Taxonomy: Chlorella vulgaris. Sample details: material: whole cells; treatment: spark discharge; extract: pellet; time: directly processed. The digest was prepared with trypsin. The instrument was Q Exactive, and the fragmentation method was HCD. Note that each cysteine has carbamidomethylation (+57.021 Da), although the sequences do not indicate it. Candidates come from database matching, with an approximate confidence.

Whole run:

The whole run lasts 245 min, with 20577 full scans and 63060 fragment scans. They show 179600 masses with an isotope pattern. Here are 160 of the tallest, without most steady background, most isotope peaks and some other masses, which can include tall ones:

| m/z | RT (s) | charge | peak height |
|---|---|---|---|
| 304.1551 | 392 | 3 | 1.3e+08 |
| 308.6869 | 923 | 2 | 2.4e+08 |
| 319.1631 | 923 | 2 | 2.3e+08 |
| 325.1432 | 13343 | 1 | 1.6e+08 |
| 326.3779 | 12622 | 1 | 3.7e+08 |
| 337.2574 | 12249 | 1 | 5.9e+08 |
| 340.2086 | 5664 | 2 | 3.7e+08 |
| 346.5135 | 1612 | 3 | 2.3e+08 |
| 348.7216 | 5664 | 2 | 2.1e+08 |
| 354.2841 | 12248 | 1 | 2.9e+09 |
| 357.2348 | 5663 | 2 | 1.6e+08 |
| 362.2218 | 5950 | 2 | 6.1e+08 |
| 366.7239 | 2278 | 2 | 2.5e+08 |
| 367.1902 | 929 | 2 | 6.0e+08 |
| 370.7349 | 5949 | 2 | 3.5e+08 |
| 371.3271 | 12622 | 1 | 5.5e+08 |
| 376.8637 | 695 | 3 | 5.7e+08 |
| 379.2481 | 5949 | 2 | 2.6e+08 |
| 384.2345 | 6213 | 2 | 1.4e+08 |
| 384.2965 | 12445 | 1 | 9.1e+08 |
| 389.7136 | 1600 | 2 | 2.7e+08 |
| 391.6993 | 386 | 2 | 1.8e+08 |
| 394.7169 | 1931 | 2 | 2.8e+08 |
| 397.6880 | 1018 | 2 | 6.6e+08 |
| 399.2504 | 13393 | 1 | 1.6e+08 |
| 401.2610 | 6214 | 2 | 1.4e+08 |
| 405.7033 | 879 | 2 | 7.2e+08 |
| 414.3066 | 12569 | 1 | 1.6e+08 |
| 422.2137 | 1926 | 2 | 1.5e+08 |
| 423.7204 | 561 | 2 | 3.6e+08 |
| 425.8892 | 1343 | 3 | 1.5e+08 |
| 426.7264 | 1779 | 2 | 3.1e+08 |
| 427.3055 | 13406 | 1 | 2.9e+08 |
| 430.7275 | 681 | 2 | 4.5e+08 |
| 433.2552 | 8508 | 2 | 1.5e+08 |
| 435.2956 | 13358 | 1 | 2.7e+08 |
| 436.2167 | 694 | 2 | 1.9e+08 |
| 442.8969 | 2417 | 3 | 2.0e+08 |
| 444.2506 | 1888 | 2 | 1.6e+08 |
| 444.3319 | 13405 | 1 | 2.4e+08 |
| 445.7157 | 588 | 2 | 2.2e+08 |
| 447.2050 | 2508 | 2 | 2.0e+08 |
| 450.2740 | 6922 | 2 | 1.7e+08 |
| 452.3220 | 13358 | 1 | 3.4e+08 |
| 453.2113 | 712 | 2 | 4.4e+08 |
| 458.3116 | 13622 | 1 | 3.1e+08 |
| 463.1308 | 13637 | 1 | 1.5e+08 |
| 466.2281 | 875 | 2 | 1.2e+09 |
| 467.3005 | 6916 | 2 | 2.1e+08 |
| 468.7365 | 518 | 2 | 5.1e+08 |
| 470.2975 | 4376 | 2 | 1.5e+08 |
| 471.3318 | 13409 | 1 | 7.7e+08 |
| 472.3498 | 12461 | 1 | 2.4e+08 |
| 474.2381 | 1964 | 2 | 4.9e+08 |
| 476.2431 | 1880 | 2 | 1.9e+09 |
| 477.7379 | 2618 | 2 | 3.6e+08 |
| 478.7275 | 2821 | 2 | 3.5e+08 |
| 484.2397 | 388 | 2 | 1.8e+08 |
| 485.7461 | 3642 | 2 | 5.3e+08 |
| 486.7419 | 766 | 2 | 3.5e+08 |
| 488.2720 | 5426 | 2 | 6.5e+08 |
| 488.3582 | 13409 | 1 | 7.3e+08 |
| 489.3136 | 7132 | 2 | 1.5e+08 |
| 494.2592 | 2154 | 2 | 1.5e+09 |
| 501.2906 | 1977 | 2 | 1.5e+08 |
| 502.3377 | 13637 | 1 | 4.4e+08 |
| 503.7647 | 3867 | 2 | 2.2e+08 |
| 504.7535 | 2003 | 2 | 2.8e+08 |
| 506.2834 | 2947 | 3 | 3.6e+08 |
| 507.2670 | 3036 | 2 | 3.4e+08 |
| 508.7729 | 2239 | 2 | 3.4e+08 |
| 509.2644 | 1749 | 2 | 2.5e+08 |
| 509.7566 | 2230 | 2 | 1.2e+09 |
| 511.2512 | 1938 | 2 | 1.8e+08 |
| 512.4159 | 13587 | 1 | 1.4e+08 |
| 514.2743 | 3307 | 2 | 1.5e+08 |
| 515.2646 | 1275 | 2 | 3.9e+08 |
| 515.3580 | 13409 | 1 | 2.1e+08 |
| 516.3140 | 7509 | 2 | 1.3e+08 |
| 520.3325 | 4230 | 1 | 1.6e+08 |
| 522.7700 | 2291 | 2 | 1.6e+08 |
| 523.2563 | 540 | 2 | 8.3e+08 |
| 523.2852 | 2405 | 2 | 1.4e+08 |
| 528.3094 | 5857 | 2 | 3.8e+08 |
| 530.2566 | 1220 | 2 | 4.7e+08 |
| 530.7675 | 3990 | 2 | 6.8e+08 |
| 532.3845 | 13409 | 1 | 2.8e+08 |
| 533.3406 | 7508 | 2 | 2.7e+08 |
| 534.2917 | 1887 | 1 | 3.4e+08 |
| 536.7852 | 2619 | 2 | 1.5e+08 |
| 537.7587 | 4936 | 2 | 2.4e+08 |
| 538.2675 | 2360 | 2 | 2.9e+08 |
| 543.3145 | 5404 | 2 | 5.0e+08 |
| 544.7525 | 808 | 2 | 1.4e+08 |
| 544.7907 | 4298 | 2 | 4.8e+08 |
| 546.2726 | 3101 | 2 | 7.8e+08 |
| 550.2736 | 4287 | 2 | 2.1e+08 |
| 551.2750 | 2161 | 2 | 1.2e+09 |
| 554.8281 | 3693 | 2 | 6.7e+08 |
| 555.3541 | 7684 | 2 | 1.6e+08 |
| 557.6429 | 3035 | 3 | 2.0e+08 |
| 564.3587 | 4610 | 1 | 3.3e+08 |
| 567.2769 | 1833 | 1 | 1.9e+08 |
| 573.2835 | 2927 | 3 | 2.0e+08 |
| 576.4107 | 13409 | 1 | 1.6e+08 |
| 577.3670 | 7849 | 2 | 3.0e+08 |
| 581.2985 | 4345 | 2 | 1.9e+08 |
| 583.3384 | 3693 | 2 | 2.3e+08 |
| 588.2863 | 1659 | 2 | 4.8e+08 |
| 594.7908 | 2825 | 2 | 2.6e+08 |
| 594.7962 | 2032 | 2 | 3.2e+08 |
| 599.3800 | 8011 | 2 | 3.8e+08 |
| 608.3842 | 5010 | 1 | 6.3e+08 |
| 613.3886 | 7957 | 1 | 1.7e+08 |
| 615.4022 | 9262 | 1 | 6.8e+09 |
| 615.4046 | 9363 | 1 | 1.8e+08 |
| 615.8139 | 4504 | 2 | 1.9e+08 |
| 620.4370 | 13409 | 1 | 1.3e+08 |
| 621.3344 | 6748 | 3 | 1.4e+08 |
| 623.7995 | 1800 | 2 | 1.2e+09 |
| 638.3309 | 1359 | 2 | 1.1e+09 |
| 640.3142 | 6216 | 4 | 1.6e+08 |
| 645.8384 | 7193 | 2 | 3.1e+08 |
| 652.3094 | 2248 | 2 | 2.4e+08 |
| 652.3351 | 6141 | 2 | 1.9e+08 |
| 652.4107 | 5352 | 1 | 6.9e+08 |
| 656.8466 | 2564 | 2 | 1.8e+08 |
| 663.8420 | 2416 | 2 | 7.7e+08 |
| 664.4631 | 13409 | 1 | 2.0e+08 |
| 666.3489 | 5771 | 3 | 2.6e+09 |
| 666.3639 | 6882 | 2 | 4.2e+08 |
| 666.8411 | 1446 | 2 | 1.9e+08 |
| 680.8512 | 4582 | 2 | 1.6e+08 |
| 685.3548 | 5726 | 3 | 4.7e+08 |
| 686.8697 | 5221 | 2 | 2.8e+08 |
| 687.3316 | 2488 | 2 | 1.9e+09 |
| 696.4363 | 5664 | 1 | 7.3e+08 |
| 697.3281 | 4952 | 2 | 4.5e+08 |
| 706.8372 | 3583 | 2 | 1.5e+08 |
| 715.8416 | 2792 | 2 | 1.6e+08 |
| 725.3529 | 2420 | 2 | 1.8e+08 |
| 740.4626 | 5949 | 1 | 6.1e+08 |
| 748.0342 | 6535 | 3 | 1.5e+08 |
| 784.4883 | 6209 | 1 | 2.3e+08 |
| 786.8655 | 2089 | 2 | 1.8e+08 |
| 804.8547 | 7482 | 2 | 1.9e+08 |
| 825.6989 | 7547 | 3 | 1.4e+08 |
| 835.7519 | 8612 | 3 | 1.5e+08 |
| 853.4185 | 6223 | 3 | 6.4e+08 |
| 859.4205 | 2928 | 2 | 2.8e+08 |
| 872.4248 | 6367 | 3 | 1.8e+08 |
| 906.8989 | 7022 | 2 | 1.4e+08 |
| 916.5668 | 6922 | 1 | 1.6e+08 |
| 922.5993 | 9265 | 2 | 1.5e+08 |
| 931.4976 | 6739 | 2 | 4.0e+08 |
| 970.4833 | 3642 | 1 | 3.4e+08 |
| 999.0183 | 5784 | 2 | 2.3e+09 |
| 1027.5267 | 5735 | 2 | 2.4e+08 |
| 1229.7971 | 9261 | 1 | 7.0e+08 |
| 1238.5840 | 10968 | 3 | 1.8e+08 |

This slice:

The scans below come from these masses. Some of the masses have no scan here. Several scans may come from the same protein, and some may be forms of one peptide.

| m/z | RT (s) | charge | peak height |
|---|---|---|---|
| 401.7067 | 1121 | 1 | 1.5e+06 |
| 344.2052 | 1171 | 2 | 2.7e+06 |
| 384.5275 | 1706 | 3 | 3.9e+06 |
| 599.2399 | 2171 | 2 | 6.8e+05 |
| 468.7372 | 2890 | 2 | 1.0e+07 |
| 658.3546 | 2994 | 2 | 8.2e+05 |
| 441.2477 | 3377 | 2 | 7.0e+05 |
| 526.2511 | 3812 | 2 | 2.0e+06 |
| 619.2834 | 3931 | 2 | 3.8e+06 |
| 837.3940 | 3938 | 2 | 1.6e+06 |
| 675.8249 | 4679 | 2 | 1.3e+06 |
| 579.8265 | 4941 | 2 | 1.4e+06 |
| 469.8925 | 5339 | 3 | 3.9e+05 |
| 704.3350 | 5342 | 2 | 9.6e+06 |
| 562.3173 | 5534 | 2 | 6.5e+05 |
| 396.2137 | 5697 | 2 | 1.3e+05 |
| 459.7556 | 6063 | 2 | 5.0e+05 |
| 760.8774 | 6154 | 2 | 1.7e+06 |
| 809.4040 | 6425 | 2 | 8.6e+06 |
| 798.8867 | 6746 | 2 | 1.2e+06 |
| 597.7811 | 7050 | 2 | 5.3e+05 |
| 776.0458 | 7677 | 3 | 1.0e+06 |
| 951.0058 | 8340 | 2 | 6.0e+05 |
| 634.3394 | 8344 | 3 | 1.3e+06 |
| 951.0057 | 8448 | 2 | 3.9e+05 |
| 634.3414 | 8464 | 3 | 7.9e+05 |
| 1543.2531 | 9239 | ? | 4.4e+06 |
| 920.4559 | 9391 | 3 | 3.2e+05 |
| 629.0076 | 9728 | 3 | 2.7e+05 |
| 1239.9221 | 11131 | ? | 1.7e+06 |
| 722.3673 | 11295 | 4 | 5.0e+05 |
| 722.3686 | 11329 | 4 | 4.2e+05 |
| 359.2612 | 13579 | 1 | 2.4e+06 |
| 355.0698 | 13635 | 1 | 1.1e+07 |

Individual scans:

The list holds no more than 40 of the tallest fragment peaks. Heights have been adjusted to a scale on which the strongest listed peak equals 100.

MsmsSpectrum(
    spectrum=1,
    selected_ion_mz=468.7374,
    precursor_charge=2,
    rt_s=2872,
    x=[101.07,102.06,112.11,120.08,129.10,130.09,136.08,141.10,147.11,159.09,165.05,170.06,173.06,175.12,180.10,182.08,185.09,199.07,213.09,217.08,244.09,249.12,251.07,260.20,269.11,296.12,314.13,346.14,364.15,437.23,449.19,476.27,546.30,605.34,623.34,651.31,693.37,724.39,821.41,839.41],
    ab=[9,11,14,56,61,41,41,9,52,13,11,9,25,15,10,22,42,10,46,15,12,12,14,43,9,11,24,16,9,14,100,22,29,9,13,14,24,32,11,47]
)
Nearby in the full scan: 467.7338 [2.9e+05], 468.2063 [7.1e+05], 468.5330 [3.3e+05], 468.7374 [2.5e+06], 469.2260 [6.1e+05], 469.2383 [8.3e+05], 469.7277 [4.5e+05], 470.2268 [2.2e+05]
Likeliest peptide: PDTFSELK
Estimated confidence: secure, 99%
Lower-ranked matches: none in contention
Protein: Chlorophyll a-b binding protein, chloroplastic (D9Q98_001761, A0A9D4Z099)
Assignments: 129.10 = y1-H2O, 120.08 = imm F, 147.11 = y1, 839.41 = y7, 213.09 = b2, 260.20 = y2, 185.09 = a2, 130.09 = y1-NH3, 724.39 = y6, 314.13 = b3, 476.27 = y4, 346.14 = int DTF-H2O, 217.08 = int DT, 623.34 = y5, 249.12 = int TF, 102.06 = imm E, 296.12 = b3-H2O, 821.41 = y7-H2O, 199.07 = int DT-H2O, 364.15 = int DTF

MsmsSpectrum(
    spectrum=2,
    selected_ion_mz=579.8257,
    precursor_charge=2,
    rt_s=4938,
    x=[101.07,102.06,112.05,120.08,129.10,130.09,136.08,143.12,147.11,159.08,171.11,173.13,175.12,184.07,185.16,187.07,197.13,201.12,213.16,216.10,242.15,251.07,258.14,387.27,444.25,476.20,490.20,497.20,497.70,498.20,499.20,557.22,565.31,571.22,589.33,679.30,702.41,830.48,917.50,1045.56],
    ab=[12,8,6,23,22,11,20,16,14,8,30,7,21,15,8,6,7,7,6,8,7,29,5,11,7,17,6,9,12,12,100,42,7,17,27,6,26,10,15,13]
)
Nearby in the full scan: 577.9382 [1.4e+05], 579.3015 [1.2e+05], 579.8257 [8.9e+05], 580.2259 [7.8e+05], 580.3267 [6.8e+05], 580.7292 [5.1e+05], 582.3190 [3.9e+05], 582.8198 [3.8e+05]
Likeliest peptide: LGASQLSDLVR
Estimated confidence: secure, 99%
Lower-ranked matches: none in contention
Protein: Plastid ribosomal protein S6 (D9Q98_007435, A0A9D4TLB9)
Assignments: 171.11 = b2, 589.33 = y5, 702.41 = y6, 175.12 = y1, 143.12 = a2, 917.50 = y8, 1045.56 = y10, 101.07 = imm Q, 387.27 = y3, 830.48 = y7, 216.10 = int GAS, 242.15 = b3

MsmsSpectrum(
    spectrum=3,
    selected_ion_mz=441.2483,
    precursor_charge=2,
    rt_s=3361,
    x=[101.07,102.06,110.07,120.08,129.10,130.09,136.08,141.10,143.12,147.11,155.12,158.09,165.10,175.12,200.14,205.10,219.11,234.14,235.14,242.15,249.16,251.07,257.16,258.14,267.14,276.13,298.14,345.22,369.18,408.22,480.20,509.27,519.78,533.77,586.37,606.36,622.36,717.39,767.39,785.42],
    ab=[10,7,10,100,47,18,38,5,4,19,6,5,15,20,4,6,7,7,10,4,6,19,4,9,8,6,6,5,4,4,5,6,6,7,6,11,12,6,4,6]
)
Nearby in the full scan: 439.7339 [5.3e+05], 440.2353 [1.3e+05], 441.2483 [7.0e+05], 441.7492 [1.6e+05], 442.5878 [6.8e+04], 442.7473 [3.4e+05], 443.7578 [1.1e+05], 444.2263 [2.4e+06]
Likeliest peptide: FQAFLQK
Estimated confidence: outside chance, 25%
Lower-ranked matches: another sequence or form (favoured, 75%)
Protein: Plastid ribosomal protein S6 (D9Q98_007435, A0A9D4TLB9), if the peptide is right
Assignments: 120.08 = imm F, 129.10 = y1-H2O, 147.11 = y1, 130.09 = y1-NH3, 606.36 = y5, 101.07 = imm Q, 258.14 = y2-NH3, 717.39 = y6-NH3, 276.13 = b2, 257.16 = y2-H2O

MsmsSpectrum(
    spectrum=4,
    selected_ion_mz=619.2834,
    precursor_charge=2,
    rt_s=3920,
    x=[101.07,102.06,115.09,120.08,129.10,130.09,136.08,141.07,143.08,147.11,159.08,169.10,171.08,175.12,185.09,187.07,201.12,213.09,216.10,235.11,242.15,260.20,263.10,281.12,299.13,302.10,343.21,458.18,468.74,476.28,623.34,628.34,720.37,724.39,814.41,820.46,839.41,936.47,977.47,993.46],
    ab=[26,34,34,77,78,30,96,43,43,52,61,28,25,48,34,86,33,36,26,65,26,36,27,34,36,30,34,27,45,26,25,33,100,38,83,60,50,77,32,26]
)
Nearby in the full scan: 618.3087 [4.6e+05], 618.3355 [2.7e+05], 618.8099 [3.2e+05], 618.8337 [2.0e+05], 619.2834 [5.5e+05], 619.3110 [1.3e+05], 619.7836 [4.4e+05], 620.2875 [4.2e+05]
Compared with scan 1, the neutral mass is about 301.09 Da heavier. The peaks in common include that scan's y1, y2, y4, y5, y6 and y7.
Likeliest peptide: ADDPDTFSELK
Estimated confidence: secure, 99%
Lower-ranked matches: none in contention
Protein: Chlorophyll a-b binding protein, chloroplastic (D9Q98_001761, A0A9D4Z099)
Assignments: 187.07 = b2, 129.10 = y1-H2O, 936.47 = y8, 120.08 = imm F, 159.08 = a2, 147.11 = y1, 839.41 = y7, 468.74 = y8++, 724.39 = y6, 260.20 = y2, 102.06 = imm E, 130.09 = y1-NH3, 302.10 = b3, 476.28 = y4, 623.34 = y5

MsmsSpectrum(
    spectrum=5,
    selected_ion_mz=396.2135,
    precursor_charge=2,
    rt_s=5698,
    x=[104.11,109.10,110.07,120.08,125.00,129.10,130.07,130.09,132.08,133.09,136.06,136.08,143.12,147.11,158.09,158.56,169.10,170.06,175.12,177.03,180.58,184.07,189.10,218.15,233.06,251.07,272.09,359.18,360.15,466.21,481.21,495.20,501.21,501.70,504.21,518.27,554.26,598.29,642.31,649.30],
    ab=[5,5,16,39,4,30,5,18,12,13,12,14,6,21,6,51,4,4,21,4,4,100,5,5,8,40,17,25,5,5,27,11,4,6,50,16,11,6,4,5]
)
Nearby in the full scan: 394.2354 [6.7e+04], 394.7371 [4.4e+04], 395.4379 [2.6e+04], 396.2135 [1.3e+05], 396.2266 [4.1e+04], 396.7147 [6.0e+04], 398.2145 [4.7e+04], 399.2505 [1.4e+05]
Likeliest peptide: no peptide assigned

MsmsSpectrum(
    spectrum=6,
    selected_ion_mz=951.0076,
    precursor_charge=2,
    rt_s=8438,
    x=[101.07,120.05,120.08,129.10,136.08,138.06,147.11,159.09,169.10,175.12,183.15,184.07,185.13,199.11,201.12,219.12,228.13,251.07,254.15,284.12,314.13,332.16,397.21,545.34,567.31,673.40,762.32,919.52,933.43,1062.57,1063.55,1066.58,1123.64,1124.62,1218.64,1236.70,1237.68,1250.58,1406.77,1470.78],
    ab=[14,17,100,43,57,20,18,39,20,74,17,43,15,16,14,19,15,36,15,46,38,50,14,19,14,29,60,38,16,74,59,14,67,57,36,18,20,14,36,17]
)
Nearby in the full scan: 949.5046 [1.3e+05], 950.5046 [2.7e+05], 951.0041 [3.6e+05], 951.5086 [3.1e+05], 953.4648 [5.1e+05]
Likeliest peptide: LAM[Oxidation]VSM[Oxidation]LGFFVQGIVTR
Estimated confidence: secure, 99%
Lower-ranked matches: none in contention
Protein: Chlorophyll a-b binding protein, chloroplastic (D9Q98_001761, A0A9D4Z099)
Assignments: 120.08 = imm F, 175.12 = y1, 1123.64 = y10, 332.16 = b3, 673.40 = y6, 545.34 = y5, 1470.78 = y13, 185.13 = b2, 101.07 = imm Q

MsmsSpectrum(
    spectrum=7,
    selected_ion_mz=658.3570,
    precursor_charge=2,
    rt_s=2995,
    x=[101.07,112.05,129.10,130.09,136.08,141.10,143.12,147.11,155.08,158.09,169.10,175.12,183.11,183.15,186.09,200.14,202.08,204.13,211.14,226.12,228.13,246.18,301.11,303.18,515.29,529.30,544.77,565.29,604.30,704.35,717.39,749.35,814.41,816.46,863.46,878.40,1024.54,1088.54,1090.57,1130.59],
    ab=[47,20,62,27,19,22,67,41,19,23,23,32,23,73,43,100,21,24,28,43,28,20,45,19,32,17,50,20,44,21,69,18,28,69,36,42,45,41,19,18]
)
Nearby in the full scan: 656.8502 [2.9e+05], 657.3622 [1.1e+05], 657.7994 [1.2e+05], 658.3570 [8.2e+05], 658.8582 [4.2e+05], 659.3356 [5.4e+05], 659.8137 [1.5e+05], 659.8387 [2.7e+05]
Likeliest peptide: ANSNLVLTAEQR
Estimated confidence: probable, 90%
Lower-ranked matches: none in contention
Protein: RNA helicase (D9Q98_005804, A0A9D4TXJ6)
Assignments: 717.39 = y6, 816.46 = y7, 101.07 = imm Q, 604.30 = y5, 186.09 = b2, 175.12 = y1, 158.09 = a2, 303.18 = y2

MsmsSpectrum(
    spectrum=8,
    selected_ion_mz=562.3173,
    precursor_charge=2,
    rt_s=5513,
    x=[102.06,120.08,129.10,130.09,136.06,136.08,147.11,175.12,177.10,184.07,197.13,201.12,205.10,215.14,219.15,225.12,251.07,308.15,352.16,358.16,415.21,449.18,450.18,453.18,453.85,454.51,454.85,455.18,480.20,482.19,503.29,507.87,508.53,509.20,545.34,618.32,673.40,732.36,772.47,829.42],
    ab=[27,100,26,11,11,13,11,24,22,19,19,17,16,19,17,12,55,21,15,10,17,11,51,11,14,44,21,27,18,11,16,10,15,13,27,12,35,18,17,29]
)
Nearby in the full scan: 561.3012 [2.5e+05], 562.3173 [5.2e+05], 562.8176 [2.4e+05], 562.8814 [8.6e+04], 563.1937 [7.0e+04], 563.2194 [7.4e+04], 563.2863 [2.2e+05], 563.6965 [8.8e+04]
Against scan 6, this peptide measures about 777.38 Da lighter. Recurring here: that scan's y1, y5 and y6.
Likeliest peptide: GFFVQGIVTR
Estimated confidence: secure, 99%
Lower-ranked matches: none in contention
Protein: Chlorophyll a-b binding protein, chloroplastic (D9Q98_001761, A0A9D4Z099)
Assignments: 120.08 = imm F, 673.40 = y6, 545.34 = y5, 175.12 = y1, 177.10 = a2, 772.47 = y7, 205.10 = b2, 352.16 = b3

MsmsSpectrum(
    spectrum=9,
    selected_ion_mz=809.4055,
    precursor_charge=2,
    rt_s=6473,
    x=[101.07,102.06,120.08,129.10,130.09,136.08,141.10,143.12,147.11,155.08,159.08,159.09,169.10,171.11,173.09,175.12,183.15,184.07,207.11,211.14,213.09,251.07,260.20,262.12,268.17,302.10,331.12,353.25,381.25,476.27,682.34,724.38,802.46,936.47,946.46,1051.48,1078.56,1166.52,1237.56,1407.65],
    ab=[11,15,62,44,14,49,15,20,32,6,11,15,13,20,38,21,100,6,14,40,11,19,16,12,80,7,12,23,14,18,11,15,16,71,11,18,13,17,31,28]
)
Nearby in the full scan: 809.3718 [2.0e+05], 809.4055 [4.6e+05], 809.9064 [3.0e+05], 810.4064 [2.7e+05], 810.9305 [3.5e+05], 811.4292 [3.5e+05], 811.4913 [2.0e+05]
Compared with scan 4, this peptide measures about 380.24 Da heavier. Shared peaks include that scan's y1, y2, y4, y6 and y8. Shifted by that mass: that scan's b3 to 682.34 (b7 here).
Likeliest peptide: PLGLADDPDTFSELK
Estimated confidence: secure, 99%
Lower-ranked matches: none in contention
Protein: Chlorophyll a-b binding protein, chloroplastic (D9Q98_001761, A0A9D4Z099)
Assignments: 183.15 = a2, 268.17 = b3, 936.47 = y8, 120.08 = imm F, 129.10 = y1-H2O, 211.14 = b2, 147.11 = y1, 1237.56 = y11, 353.25 = a4, 143.12 = int LG-CO, 171.11 = int LG, 476.27 = y4, 1166.52 = y10, 260.20 = y2, 102.06 = imm E, 724.38 = y6, 381.25 = b4, 130.09 = y1-NH3, 213.09 = int DP, 682.34 = b7, 302.10 = int ADD

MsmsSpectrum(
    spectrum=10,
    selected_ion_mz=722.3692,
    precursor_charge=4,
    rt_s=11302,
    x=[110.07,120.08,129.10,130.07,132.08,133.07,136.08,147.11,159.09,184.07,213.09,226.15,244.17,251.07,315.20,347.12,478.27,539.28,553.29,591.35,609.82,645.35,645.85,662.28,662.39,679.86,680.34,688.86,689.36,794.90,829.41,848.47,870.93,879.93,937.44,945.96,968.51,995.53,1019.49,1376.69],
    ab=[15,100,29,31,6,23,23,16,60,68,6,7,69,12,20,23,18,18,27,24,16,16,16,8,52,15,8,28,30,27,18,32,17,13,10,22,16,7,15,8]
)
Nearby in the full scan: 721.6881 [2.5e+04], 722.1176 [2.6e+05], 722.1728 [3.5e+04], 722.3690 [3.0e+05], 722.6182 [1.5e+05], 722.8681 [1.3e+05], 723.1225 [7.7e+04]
Likeliest peptide: KGPIENLTDHLASPDSTNFWAIYAPK at M+1
Estimated confidence: secure, 99%
Lower-ranked matches: none in contention
Protein: Chlorophyll a-b binding protein, chloroplastic (D9Q98_001761, A0A9D4Z099)
Assignments: 120.08 = imm F, 244.17 = y2, 159.09 = imm W, 662.39 = y6, 848.47 = y7, 689.36 = b13++ isotope, 129.10 = y1-H2O, 688.86 = b13++, 794.90 = b15++, 553.29 = b10++, 591.35 = y5, 136.08 = imm Y, 945.96 = b18++, 315.20 = y3, 478.27 = y4, 829.41 = b16-H2O++, 645.85 = b12++ isotope, 645.35 = b12++, 968.51 = b9, 147.11 = y1, 609.82 = b11++, 110.07 = imm H, 1019.49 = b19++, 679.86 = b13-H2O++, 879.93 = b17-H2O++, 937.44 = b18-NH3++, 680.34 = b13-NH3++, 226.15 = y2-H2O, 995.53 = y8, 213.09 = int PD

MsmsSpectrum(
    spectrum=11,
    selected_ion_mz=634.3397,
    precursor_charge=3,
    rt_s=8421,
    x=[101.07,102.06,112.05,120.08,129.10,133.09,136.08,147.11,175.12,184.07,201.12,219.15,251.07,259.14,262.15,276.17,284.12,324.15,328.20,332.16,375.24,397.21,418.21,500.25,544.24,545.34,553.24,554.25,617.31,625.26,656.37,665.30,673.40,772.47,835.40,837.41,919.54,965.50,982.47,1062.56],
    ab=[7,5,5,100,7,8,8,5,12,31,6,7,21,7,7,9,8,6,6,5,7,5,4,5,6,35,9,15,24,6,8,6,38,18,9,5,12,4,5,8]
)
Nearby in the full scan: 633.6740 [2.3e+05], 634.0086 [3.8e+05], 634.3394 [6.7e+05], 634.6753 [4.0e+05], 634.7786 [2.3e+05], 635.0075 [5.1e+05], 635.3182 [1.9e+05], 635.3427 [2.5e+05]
Same neutral mass as scan 6, at another charge and at about the same time. Shared peaks include that scan's b3, y1, y5 and y6.
Likeliest peptide: LAM[Oxidation]VSM[Oxidation]LGFFVQGIVTR
Estimated confidence: secure, 99%
Lower-ranked matches: none in contention
Protein: Chlorophyll a-b binding protein, chloroplastic (D9Q98_001761, A0A9D4Z099)
Assignments: 120.08 = imm F, 673.40 = y6, 545.34 = y5, 772.47 = y7, 175.12 = y1, 919.54 = y8, 835.40 = b8, 276.17 = y2, 656.37 = y6-NH3, 375.24 = y3, 101.07 = imm Q, 259.14 = y2-NH3, 665.30 = b6, 328.20 = y6-H2O++, 201.12 = int VT, 500.25 = b5-H2O, 332.16 = b3, 982.47 = b9

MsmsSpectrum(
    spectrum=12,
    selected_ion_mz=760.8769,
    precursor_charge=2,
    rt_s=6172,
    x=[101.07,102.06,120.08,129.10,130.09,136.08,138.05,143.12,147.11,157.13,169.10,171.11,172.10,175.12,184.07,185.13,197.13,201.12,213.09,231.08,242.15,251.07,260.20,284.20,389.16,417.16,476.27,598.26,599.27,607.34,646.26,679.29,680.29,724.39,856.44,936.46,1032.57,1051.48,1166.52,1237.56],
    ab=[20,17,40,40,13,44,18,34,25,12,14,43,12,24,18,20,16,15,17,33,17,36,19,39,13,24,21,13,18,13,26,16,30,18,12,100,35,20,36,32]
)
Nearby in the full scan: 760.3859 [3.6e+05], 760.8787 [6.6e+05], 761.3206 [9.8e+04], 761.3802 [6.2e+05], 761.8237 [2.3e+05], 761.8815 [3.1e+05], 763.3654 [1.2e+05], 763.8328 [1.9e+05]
Against scan 9, the neutral mass is about 97.06 Da lighter. Shared peaks include that scan's y1, y2, y4, y6, y8, y10 and y11. Moved by the same mass: scan 9's b3 to 171.11 (b2 here), b4 to 284.20 (b3 here).
Likeliest peptide: LGLADDPDTFSELK
Estimated confidence: secure, 99%
Lower-ranked matches: none in contention
Protein: Chlorophyll a-b binding protein, chloroplastic (D9Q98_001761, A0A9D4Z099)
Assignments: 936.46 = y8, 171.11 = b2, 129.10 = y1-H2O, 120.08 = imm F, 284.20 = b3, 1166.52 = y10, 143.12 = a2, 1237.56 = y11, 147.11 = y1, 476.27 = y4, 1051.48 = y9, 185.13 = int LA, 260.20 = y2, 724.39 = y6, 242.15 = int GLA, 102.06 = imm E, 213.09 = int DP, 130.09 = y1-NH3, 157.13 = int LA-CO

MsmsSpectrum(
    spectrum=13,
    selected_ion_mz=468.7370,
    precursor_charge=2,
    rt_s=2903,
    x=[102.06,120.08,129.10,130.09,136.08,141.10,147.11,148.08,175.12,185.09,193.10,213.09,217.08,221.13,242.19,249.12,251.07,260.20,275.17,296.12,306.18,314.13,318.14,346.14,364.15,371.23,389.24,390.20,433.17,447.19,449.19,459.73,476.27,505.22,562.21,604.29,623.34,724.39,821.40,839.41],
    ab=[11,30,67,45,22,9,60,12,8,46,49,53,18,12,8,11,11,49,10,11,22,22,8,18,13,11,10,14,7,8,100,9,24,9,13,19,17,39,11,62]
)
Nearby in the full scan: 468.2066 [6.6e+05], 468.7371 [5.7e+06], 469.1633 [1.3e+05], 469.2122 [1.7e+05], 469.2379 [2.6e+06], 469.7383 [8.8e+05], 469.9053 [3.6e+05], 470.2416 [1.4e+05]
The same precursor as scan 1. Recurring here: that scan's b2, b3, y1, y2, y4, y5, y6 and y7.
Likeliest peptide: PDTFSELK
Estimated confidence: secure, 99%
Lower-ranked matches: none in contention
Protein: Chlorophyll a-b binding protein, chloroplastic (D9Q98_001761, A0A9D4Z099)
Assignments: 129.10 = y1-H2O, 839.41 = y7, 147.11 = y1, 213.09 = b2, 260.20 = y2, 185.09 = a2, 130.09 = y1-NH3, 724.39 = y6, 120.08 = imm F, 476.27 = y4, 314.13 = b3, 346.14 = int DTF-H2O, 217.08 = int DT, 623.34 = y5, 364.15 = int DTF, 221.13 = int TF-CO, 296.12 = b3-H2O, 821.40 = y7-H2O, 371.23 = y3-H2O, 102.06 = imm E, 249.12 = int TF, 389.24 = y3, 459.73 = precursor-H2O++, 242.19 = y2-H2O

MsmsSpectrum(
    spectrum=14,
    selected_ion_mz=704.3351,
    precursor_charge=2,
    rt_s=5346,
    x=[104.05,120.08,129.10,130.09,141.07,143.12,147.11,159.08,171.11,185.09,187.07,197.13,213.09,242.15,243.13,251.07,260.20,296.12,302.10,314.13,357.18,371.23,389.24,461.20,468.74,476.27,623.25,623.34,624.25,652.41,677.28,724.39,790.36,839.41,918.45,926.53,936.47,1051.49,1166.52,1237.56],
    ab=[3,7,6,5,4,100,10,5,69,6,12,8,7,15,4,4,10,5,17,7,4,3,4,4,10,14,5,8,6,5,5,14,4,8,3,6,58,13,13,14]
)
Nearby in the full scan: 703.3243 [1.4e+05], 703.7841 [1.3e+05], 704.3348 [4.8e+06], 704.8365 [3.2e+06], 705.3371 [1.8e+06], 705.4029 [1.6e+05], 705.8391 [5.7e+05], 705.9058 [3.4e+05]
Compared with scan 12, this peptide measures about 113.08 Da lighter. Shared peaks include that scan's y1, y2, y4, y6, y8, y9, y10 and y11. Moved by the same mass: that scan's b3 to 171.11 (b2 here).
Likeliest peptide: GLADDPDTFSELK
Estimated confidence: secure, 99%
Lower-ranked matches: none in contention
Protein: Chlorophyll a-b binding protein, chloroplastic (D9Q98_001761, A0A9D4Z099)
Assignments: 143.12 = a2, 171.11 = b2, 936.47 = y8, 302.10 = int ADD, 242.15 = b3, 724.39 = y6, 476.27 = y4, 1237.56 = y11, 1166.52 = y10, 1051.49 = y9, 187.07 = int AD, 468.74 = y8++, 260.20 = y2, 147.11 = y1, 839.41 = y7, 623.34 = y5, 120.08 = imm F, 314.13 = int PDT, 213.09 = int DP, 129.10 = y1-H2O, 185.09 = int DP-CO, 296.12 = int PDT-H2O, 677.28 = int PDTFSE, 130.09 = y1-NH3, 159.08 = int AD-CO, 357.18 = b4, 389.24 = y3, 243.13 = int EL, 461.20 = int PDTF, 918.45 = y8-H2O, 371.23 = y3-H2O

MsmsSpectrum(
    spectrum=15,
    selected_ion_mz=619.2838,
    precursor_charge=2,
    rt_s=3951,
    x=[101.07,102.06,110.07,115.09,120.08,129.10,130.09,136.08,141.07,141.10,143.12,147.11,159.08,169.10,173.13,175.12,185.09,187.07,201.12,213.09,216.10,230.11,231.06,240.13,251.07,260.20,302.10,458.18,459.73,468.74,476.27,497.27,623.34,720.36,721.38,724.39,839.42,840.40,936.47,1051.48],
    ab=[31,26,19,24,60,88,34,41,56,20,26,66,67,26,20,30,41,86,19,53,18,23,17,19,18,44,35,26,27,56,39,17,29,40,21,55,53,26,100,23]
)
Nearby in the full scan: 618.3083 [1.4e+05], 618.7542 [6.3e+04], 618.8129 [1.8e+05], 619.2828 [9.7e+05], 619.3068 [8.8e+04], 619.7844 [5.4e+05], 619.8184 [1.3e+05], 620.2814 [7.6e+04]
The same precursor as scan 4. Shared peaks include that scan's y1, y2, y4, y5, y6, y7, y8 and y8++.
Likeliest peptide: ADDPDTFSELK
Estimated confidence: secure, 99%
Lower-ranked matches: none in contention
Protein: Chlorophyll a-b binding protein, chloroplastic (D9Q98_001761, A0A9D4Z099)
Assignments: 936.47 = y8, 129.10 = y1-H2O, 187.07 = b2, 159.08 = a2, 147.11 = y1, 120.08 = imm F, 468.74 = y8++, 724.39 = y6, 213.09 = int DP, 839.42 = y7, 260.20 = y2, 185.09 = int DP-CO, 476.27 = y4, 302.10 = b3, 130.09 = y1-NH3, 623.34 = y5, 459.73 = y8-H2O++, 102.06 = imm E, 231.06 = int DD

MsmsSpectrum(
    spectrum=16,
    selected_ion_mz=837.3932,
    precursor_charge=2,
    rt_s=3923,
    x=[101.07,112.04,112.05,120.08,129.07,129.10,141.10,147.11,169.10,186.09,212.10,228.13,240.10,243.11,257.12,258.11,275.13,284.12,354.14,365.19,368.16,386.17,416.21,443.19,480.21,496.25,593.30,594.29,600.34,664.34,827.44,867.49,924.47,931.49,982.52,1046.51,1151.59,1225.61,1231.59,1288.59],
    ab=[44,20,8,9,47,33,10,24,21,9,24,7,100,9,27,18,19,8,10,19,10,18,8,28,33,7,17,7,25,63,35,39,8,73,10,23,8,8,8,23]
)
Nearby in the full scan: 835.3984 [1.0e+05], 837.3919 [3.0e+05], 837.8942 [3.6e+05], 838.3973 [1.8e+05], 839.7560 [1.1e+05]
Likeliest peptide: [Acetyl]-SQQGGQDPAVAIDM[Oxidation]AK
Estimated confidence: secure, 99%
Lower-ranked matches: none in contention
Protein: Mitochondrial import inner membrane translocase subunit (D9Q98_010248, A0A9D4TJU6)
Assignments: 240.10 = b2-H2O, 931.49 = y9, 664.34 = y6, 101.07 = imm Q, 867.49 = y9-CH4SO, 480.21 = y4, 129.10 = y1-H2O, 443.19 = b4, 257.12 = int QQ, 600.34 = y6-CH4SO, 147.11 = y1, 1046.51 = y10, 169.10 = int PA, 365.19 = y3, 258.11 = b2, 386.17 = b3, 593.30 = y5, 982.52 = y10-CH4SO, 368.16 = b3-H2O, 141.10 = int PA-CO, 186.09 = int QG, 243.11 = int QGG, 1231.59 = y12, 284.12 = int DPA, 416.21 = y4-CH4SO

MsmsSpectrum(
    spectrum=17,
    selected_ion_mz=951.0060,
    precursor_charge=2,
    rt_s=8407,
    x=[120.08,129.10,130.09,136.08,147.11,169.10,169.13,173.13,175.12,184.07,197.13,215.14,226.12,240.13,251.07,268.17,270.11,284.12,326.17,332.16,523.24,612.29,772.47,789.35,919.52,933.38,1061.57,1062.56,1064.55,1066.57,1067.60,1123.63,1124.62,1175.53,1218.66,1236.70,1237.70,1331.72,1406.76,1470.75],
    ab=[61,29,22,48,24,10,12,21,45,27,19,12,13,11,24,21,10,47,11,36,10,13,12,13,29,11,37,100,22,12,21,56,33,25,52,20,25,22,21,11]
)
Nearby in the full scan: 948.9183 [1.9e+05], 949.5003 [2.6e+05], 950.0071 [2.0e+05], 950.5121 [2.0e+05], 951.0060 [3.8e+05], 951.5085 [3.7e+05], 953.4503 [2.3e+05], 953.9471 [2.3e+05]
Same neutral mass as scan 11, in a different charge state and at about the same time. The peaks in common include scan 11's b3, y1, y7 and y8.
Likeliest peptide: LAM[Oxidation]VSM[Oxidation]LGFFVQGIVTR
Estimated confidence: probable, 90%
Lower-ranked matches: none in contention
Protein: Chlorophyll a-b binding protein, chloroplastic (D9Q98_001761, A0A9D4Z099)
Assignments: 120.08 = imm F, 1123.63 = y10, 175.12 = y1, 332.16 = b3, 919.52 = y8, 1237.70 = y11 isotope, 268.17 = b3-CH4SO, 1236.70 = y11, 772.47 = y7, 1470.75 = y13

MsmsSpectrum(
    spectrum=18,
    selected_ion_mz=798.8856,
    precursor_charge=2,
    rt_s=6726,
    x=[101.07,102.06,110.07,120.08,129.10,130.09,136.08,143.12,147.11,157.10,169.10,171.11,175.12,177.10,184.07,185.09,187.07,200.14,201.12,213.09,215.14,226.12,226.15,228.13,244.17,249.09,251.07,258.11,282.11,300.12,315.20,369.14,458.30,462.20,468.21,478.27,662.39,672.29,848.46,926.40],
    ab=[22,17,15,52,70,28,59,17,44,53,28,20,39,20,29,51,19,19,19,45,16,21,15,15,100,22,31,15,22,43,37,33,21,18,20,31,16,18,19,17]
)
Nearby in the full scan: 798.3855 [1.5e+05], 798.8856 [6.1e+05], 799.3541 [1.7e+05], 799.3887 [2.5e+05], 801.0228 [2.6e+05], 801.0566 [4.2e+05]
Likeliest peptide: SPDSTNFWAIYAPK
Estimated confidence: secure, 99%
Lower-ranked matches: none in contention
Protein: Chlorophyll a-b binding protein, chloroplastic (D9Q98_001761, A0A9D4Z099)
Assignments: 244.17 = y2, 129.10 = y1-H2O, 136.08 = imm Y, 157.10 = a2, 120.08 = imm F, 185.09 = b2, 213.09 = int PD, 147.11 = y1, 300.12 = b3, 315.20 = y3, 369.14 = b4-H2O, 478.27 = y4, 130.09 = y1-NH3, 169.10 = int AP, 282.11 = b3-H2O, 848.46 = y7, 662.39 = y6, 226.15 = y2-H2O

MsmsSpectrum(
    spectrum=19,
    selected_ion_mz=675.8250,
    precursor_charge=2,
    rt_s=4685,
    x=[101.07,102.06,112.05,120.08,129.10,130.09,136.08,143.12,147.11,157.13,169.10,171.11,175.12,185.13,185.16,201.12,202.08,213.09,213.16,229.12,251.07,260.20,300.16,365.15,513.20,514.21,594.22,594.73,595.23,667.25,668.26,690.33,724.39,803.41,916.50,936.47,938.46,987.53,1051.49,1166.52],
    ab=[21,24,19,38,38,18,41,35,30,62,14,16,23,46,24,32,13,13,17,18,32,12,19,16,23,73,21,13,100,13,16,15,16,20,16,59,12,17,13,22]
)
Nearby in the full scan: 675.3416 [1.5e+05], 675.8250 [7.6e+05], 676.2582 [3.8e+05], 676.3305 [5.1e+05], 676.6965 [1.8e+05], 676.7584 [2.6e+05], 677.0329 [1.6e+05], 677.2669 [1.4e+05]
Against scan 14, this peptide measures about 57.02 Da lighter. The peaks in common include scan 14's y1, y2, y6, y8, y9 and y10. Moved by the same mass: that scan's b3 to 185.13 (b2 here), b4 to 300.16 (b3 here).
Likeliest peptide: LADDPDTFSELK
Estimated confidence: secure, 99%
Lower-ranked matches: none in contention
Protein: Chlorophyll a-b binding protein, chloroplastic (D9Q98_001761, A0A9D4Z099)
Assignments: 157.13 = a2, 936.47 = y8, 185.13 = b2, 129.10 = y1-H2O, 120.08 = imm F, 147.11 = y1, 102.06 = imm E, 1166.52 = y10, 300.16 = b3, 130.09 = y1-NH3, 724.39 = y6, 1051.49 = y9, 260.20 = y2

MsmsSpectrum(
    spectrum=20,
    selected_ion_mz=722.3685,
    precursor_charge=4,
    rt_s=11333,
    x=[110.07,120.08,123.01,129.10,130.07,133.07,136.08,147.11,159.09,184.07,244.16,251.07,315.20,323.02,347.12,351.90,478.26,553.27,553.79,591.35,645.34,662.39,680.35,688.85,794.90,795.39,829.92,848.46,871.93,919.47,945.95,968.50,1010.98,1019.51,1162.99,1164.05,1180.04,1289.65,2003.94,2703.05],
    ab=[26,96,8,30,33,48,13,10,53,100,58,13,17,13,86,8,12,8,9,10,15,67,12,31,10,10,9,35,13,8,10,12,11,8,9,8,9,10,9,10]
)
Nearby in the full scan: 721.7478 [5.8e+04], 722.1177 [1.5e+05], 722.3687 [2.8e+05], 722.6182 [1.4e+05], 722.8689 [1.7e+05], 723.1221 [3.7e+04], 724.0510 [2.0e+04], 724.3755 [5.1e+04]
Likeliest peptide: KGPIENLTDHLASPDSTNFWAIYAPK at M+1
Estimated confidence: probable, 90%
Lower-ranked matches: none in contention
Protein: Chlorophyll a-b binding protein, chloroplastic (D9Q98_001761, A0A9D4Z099)
Assignments: 120.08 = imm F, 662.39 = y6, 244.16 = y2, 159.09 = imm W, 848.46 = y7, 688.85 = b13++, 129.10 = y1-H2O, 110.07 = imm H, 315.20 = y3, 645.34 = b12++, 136.08 = imm Y, 968.50 = b9, 478.26 = y4, 680.35 = b13-NH3++, 1010.98 = b19-NH3++, 591.35 = y5, 794.90 = b15++, 147.11 = y1, 945.95 = b18++

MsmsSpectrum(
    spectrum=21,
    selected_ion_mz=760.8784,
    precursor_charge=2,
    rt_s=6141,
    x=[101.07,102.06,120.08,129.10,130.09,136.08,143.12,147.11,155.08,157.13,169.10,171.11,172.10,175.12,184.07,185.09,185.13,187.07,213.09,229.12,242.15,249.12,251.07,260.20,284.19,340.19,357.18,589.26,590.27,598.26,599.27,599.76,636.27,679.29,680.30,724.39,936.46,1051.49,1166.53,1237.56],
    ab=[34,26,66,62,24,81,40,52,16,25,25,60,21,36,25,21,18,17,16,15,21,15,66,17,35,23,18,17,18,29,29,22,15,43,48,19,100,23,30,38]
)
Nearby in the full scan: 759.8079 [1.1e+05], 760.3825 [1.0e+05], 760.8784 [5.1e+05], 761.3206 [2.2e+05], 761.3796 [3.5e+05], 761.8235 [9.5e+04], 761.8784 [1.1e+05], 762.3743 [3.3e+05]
Same precursor as scan 12. The peaks in common include that scan's b3, y1, y2, y6, y8, y9, y10 and y11.
Likeliest peptide: LGLADDPDTFSELK
Estimated confidence: secure, 99%
Lower-ranked matches: none in contention
Protein: Chlorophyll a-b binding protein, chloroplastic (D9Q98_001761, A0A9D4Z099)
Assignments: 936.46 = y8, 120.08 = imm F, 129.10 = y1-H2O, 171.11 = b2, 147.11 = y1, 143.12 = a2, 1237.56 = y11, 284.19 = b3, 1166.53 = y10, 102.06 = imm E, 130.09 = y1-NH3, 1051.49 = y9, 242.15 = int GLA, 724.39 = y6, 357.18 = int GLAD, 260.20 = y2

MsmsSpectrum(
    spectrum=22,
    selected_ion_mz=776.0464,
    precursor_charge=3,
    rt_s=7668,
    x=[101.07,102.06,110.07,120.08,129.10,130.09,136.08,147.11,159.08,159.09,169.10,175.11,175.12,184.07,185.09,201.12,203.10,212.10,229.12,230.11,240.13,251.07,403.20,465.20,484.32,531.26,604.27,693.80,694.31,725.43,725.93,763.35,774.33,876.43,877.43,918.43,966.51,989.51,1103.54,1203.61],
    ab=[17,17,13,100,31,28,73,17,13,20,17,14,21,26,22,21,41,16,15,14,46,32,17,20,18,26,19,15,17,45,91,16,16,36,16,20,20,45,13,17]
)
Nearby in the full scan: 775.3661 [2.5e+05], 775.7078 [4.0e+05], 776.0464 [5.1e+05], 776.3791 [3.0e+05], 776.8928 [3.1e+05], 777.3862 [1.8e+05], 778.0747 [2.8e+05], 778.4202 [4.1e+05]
Likeliest peptide: unidentified
Seems to contain ions of: TTFDVIIEDVASDK [z=2] - 147.11 = y1, 203.10 = b2, 465.20 = b4, 763.35 = y7, 876.43 = y8, 989.51 = y9, 1203.61 = y11

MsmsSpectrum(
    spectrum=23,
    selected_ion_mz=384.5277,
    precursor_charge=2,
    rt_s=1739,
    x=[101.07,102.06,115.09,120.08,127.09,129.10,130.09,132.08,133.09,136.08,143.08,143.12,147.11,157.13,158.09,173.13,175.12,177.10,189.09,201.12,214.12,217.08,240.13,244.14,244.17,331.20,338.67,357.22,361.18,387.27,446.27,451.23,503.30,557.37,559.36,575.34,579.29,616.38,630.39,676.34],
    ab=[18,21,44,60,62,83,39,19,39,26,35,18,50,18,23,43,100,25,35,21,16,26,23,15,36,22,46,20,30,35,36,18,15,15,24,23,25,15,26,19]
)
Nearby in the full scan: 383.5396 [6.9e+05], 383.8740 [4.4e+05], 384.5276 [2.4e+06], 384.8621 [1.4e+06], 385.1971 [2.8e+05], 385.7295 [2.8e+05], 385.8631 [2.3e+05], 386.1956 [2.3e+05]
Likeliest peptide: unidentified

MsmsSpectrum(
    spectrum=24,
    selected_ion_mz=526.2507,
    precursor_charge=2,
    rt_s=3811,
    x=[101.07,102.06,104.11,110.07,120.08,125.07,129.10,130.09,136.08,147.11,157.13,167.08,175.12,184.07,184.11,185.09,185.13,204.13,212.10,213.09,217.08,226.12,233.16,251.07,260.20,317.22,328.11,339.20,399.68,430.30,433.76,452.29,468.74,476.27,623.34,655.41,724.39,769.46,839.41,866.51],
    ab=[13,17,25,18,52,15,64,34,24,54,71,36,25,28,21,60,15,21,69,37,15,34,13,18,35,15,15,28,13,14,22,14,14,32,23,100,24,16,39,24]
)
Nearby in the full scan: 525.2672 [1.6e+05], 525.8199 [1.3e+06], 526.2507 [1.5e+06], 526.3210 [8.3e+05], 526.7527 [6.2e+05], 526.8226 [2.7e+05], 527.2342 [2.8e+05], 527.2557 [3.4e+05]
Against scan 1, this peptide measures about 115.03 Da heavier. The peaks in common include scan 1's y1, y2, y4, y5, y6 and y7. Shifted by that mass: that scan's b2 to 328.11 (b3 here).
Likeliest peptide: DPDTFSELK
Estimated confidence: secure, 99%
Lower-ranked matches: none in contention
Protein: Chlorophyll a-b binding protein, chloroplastic (D9Q98_001761, A0A9D4Z099)
Assignments: 129.10 = y1-H2O, 185.09 = a2, 147.11 = y1, 120.08 = imm F, 839.41 = y7, 213.09 = b2, 260.20 = y2, 130.09 = y1-NH3, 476.27 = y4, 724.39 = y6, 623.34 = y5, 102.06 = imm E, 328.11 = b3, 468.74 = y8++

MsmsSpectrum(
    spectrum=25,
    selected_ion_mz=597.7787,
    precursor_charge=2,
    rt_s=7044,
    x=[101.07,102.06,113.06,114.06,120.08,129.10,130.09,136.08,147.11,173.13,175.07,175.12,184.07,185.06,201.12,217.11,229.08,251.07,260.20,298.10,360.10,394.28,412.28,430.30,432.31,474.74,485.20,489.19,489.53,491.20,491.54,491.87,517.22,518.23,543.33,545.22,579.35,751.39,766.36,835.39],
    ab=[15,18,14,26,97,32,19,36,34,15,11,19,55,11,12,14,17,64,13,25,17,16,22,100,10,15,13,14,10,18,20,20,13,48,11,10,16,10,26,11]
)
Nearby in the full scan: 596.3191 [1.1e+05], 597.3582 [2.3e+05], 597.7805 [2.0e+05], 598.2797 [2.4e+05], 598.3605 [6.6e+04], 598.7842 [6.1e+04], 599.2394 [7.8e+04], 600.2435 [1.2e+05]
Likeliest peptide: [Acetyl]-ADSLDDEFLK
Estimated confidence: secure, 99%
Lower-ranked matches: none in contention
Protein: RRM domain-containing protein (D9Q98_002379, A0A9D4TWJ0)
Assignments: 120.08 = imm F, 147.11 = y1, 129.10 = y1-H2O, 114.06 = b1, 766.36 = y6, 298.10 = b3-H2O, 130.09 = y1-NH3, 102.06 = imm E, 229.08 = b2, 360.10 = int DDE, 474.74 = y8-H2O++, 260.20 = y2

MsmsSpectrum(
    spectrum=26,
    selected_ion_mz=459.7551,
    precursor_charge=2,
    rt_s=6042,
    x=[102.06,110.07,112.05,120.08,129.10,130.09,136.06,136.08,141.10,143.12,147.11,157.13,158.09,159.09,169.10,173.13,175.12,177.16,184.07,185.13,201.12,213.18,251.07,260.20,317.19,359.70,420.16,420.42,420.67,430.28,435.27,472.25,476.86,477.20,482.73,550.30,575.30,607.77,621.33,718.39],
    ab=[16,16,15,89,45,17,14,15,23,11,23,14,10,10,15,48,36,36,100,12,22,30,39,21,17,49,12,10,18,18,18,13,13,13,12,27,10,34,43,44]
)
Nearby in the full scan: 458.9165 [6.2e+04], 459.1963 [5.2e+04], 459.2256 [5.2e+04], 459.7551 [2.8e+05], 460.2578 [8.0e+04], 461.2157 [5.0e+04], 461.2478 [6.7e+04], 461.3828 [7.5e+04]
Likeliest peptide: LSPADFLR
Estimated confidence: secure, 99%
Lower-ranked matches: none in contention
Protein: NmrA-like domain-containing protein (D9Q98_000639, A0A9D4Z242)
Assignments: 120.08 = imm F, 359.70 = y6++, 173.13 = a2, 718.39 = y6, 621.33 = y5, 175.12 = y1, 550.30 = y4, 201.12 = b2, 435.27 = y3, 158.09 = y1-NH3

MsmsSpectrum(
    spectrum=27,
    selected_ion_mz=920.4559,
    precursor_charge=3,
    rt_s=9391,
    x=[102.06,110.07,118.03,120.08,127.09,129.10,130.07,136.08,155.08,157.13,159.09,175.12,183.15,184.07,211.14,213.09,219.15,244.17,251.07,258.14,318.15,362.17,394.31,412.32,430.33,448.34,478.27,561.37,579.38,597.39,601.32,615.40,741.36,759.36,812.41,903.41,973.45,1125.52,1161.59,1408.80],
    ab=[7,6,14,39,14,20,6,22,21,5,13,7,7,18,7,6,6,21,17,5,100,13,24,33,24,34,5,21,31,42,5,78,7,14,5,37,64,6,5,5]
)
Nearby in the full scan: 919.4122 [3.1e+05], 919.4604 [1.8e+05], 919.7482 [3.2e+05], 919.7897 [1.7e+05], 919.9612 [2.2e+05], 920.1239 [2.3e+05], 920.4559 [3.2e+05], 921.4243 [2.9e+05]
Likeliest peptide: GPIENLTDHLASPDSTNFWAIYAPK at M+2
Estimated confidence: uncertain, 55%
Lower-ranked matches: another sequence or form (uncertain, 45%)
Protein: Chlorophyll a-b binding protein, chloroplastic (D9Q98_001761, A0A9D4Z099), if the peptide is right
Assignments: 120.08 = imm F, 136.08 = imm Y, 155.08 = b2, 244.17 = y2, 129.10 = y1-H2O, 127.09 = a2, 159.09 = imm W, 102.06 = imm E, 110.07 = imm H, 478.27 = y4, 1161.59 = b11

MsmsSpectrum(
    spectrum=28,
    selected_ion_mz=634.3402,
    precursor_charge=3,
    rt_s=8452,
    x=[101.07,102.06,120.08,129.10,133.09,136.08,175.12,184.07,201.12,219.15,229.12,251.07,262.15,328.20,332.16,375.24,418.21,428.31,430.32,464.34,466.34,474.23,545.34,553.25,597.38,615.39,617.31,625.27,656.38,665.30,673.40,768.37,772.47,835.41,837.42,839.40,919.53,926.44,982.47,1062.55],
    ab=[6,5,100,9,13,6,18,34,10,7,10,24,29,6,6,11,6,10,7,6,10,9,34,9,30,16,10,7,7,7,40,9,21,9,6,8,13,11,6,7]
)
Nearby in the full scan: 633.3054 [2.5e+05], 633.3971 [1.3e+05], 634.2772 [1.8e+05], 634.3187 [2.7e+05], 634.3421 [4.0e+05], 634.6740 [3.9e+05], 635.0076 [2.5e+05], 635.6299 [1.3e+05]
The same neutral mass as scan 17, at another charge. Recurring here: scan 17's b3, y1, y7 and y8.
Likeliest peptide: LAM[Oxidation]VSM[Oxidation]LGFFVQGIVTR
Estimated confidence: secure, 99%
Lower-ranked matches: none in contention
Protein: Chlorophyll a-b binding protein, chloroplastic (D9Q98_001761, A0A9D4Z099)
Assignments: 120.08 = imm F, 673.40 = y6, 545.34 = y5, 772.47 = y7, 175.12 = y1, 919.53 = y8, 375.24 = y3, 201.12 = int VT, 835.41 = b8, 665.30 = b6, 656.38 = y6-NH3, 982.47 = b9, 332.16 = b3, 328.20 = y6-H2O++, 101.07 = imm Q

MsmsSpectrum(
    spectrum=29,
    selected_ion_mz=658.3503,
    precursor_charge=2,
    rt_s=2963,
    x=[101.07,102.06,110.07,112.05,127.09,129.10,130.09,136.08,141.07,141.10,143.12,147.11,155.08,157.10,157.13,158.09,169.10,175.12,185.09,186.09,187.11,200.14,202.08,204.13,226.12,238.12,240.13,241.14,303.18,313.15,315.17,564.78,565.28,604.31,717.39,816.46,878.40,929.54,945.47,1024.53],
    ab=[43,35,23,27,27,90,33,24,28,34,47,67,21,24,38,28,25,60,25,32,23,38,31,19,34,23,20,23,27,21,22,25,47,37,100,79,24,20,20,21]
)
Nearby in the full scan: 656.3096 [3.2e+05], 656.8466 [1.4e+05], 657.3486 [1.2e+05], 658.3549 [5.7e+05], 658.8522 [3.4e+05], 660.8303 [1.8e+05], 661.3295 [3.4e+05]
The same precursor as scan 7. Recurring here: scan 7's b2, y1, y2, y5, y6 and y7.
Likeliest peptide: ANSNLVLTAEQR
Estimated confidence: secure, 99%
Lower-ranked matches: none in contention
Protein: RNA helicase (D9Q98_005804, A0A9D4TXJ6)
Assignments: 717.39 = y6, 816.46 = y7, 175.12 = y1, 101.07 = imm Q, 604.31 = y5, 102.06 = imm E, 186.09 = b2, 158.09 = a2, 303.18 = y2, 315.17 = int SNL, 929.54 = y8

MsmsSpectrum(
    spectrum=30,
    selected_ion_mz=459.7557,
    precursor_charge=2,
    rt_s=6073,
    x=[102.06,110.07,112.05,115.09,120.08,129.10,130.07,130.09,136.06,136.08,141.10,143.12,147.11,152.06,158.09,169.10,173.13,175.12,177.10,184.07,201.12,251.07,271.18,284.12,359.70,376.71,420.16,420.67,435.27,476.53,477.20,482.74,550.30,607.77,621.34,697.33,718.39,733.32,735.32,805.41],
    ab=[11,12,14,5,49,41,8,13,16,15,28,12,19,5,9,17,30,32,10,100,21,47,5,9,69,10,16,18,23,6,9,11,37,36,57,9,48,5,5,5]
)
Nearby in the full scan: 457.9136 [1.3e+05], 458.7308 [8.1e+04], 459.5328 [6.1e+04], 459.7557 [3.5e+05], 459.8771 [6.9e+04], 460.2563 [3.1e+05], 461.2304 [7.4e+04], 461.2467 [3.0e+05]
The same precursor as scan 26. The peaks in common include scan 26's b2, y1, y3, y4, y5, y6 and y6++.
Likeliest peptide: LSPADFLR
Estimated confidence: secure, 99%
Lower-ranked matches: none in contention
Protein: NmrA-like domain-containing protein (D9Q98_000639, A0A9D4Z242)
Assignments: 359.70 = y6++, 621.34 = y5, 120.08 = imm F, 718.39 = y6, 550.30 = y4, 175.12 = y1, 173.13 = a2, 141.10 = int PA-CO, 435.27 = y3, 201.12 = b2, 169.10 = int PA, 158.09 = y1-NH3, 284.12 = int PAD, 271.18 = y2-NH3

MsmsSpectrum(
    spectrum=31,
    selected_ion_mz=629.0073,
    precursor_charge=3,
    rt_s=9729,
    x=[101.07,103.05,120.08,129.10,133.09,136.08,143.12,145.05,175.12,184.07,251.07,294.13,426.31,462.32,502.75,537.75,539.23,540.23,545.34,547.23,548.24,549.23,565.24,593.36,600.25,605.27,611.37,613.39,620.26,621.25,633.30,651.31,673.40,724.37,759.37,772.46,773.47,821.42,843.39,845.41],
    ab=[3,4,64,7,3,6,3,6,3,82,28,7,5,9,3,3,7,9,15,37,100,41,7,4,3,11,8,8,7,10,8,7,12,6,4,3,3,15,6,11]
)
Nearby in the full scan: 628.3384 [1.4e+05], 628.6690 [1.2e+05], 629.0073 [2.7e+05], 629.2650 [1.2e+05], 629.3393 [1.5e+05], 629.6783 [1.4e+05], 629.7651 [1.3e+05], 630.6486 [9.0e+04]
Compared with scan 11, the neutral mass is about 16.00 Da lighter. The peaks in common include that scan's y1, y5, y6 and y7.
Likeliest peptide: LAMVSM[Oxidation]LGFFVQGIVTR
Estimated confidence: uncertain, 60%
Lower-ranked matches: LAM[Oxidation]VSMLGFFVQGIVTR (outside chance, 25%)
Protein: Chlorophyll a-b binding protein, chloroplastic (D9Q98_001761, A0A9D4Z099)
Assignments, taking the likeliest candidate: 120.08 = imm F, 545.34 = y5, 673.40 = y6, 175.12 = y1, 773.47 = y7 isotope, 772.46 = y7, 101.07 = imm Q

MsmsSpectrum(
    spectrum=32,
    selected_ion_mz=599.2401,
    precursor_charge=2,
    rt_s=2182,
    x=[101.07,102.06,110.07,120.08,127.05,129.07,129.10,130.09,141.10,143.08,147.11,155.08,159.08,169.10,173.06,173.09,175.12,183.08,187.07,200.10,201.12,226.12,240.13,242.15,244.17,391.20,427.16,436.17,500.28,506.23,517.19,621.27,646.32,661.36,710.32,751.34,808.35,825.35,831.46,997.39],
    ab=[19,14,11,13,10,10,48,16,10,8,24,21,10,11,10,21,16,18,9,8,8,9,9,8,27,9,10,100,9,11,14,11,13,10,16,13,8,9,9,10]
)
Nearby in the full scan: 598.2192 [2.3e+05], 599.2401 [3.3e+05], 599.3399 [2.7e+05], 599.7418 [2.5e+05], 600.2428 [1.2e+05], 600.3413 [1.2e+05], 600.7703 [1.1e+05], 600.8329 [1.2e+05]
Likeliest peptide: EAGDDGFDM[Oxidation]PK
Estimated confidence: secure, 99%
Lower-ranked matches: none in contention
Protein: RNA helicase (D9Q98_005804, A0A9D4TXJ6)
Assignments: 129.10 = y1-H2O, 244.17 = y2, 147.11 = y1, 173.09 = a2, 183.08 = b2-H2O, 130.09 = y1-NH3, 710.32 = y6, 102.06 = a1, 646.32 = y6-CH4SO, 120.08 = imm F, 506.23 = y4, 997.39 = y9, 391.20 = y3, 825.35 = y7

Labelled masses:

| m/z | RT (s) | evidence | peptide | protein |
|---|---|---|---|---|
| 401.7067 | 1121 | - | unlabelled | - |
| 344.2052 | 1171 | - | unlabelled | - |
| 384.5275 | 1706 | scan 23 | unlabelled | - |
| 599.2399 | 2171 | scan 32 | EAGDDGFDM[Oxidation]PK | RNA helicase (A0A9D4TXJ6) |
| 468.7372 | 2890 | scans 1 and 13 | PDTFSELK | Chlorophyll a-b binding protein, chloroplastic (A0A9D4Z099) |
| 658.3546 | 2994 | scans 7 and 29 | ANSNLVLTAEQR | RNA helicase (A0A9D4TXJ6) |
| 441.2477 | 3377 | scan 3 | FQAFLQK (only a guess) | Plastid ribosomal protein S6 (A0A9D4TLB9), if the peptide is right |
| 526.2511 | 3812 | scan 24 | DPDTFSELK | Chlorophyll a-b binding protein, chloroplastic (A0A9D4Z099) |
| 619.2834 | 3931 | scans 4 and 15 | ADDPDTFSELK | Chlorophyll a-b binding protein, chloroplastic (A0A9D4Z099) |
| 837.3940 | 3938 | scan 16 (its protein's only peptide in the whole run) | [Acetyl]-SQQGGQDPAVAIDM[Oxidation]AK | Mitochondrial import inner membrane translocase subunit (A0A9D4TJU6) (rests on one peptide) |
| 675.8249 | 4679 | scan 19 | LADDPDTFSELK | Chlorophyll a-b binding protein, chloroplastic (A0A9D4Z099) |
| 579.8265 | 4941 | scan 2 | LGASQLSDLVR | Plastid ribosomal protein S6 (A0A9D4TLB9) |
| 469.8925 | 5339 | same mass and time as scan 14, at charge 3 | GLADDPDTFSELK | Chlorophyll a-b binding protein, chloroplastic (A0A9D4Z099) |
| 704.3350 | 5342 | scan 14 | GLADDPDTFSELK | Chlorophyll a-b binding protein, chloroplastic (A0A9D4Z099) |
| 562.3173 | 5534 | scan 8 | GFFVQGIVTR | Chlorophyll a-b binding protein, chloroplastic (A0A9D4Z099) |
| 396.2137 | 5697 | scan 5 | unlabelled | - |
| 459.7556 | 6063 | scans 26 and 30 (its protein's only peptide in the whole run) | LSPADFLR | NmrA-like domain-containing protein (A0A9D4Z242) (rests on one peptide) |
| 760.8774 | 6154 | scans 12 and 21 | LGLADDPDTFSELK | Chlorophyll a-b binding protein, chloroplastic (A0A9D4Z099) |
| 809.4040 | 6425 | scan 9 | PLGLADDPDTFSELK | Chlorophyll a-b binding protein, chloroplastic (A0A9D4Z099) |
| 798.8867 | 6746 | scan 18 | SPDSTNFWAIYAPK | Chlorophyll a-b binding protein, chloroplastic (A0A9D4Z099) |
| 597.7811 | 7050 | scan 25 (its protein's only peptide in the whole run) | [Acetyl]-ADSLDDEFLK | RRM domain-containing protein (A0A9D4TWJ0) (rests on one peptide) |
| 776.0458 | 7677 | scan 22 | unlabelled | - |
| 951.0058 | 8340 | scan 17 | LAM[Oxidation]VSM[Oxidation]LGFFVQGIVTR | Chlorophyll a-b binding protein, chloroplastic (A0A9D4Z099) |
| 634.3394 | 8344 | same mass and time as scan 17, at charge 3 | LAM[Oxidation]VSM[Oxidation]LGFFVQGIVTR | Chlorophyll a-b binding protein, chloroplastic (A0A9D4Z099) |
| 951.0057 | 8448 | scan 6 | LAM[Oxidation]VSM[Oxidation]LGFFVQGIVTR | Chlorophyll a-b binding protein, chloroplastic (A0A9D4Z099) |
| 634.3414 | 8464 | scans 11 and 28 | LAM[Oxidation]VSM[Oxidation]LGFFVQGIVTR | Chlorophyll a-b binding protein, chloroplastic (A0A9D4Z099) |
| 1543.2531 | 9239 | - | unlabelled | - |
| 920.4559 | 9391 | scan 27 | GPIENLTDHLASPDSTNFWAIYAPK at M+2 (uncertain) | Chlorophyll a-b binding protein, chloroplastic (A0A9D4Z099), if the peptide is right |
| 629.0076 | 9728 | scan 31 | LAMVSM[Oxidation]LGFFVQGIVTR (site uncertain) | Chlorophyll a-b binding protein, chloroplastic (A0A9D4Z099) |
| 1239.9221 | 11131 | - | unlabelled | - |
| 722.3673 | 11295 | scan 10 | KGPIENLTDHLASPDSTNFWAIYAPK at M+1 | Chlorophyll a-b binding protein, chloroplastic (A0A9D4Z099) |
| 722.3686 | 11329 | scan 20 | KGPIENLTDHLASPDSTNFWAIYAPK at M+1 | Chlorophyll a-b binding protein, chloroplastic (A0A9D4Z099) |
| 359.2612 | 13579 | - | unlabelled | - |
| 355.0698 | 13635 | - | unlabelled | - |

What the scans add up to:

- Scans 1, 4, 6, 8, 9, 10, 11, 12, 13, 14, 15, 17, 18, 19, 20, 21, 24, 28 and 31: 11 peptides of Chlorophyll a-b binding protein, chloroplastic (D9Q98_001761, A0A9D4Z099). These scans cover residues 177-191 and 200-242 of its 248 residues. Scan 27 may belong here too.
- Scans 7, 29 and 32: 2 peptides of RNA helicase (D9Q98_005804, A0A9D4TXJ6). These scans cover residues 21-32 and 75-85 of its 1680 residues.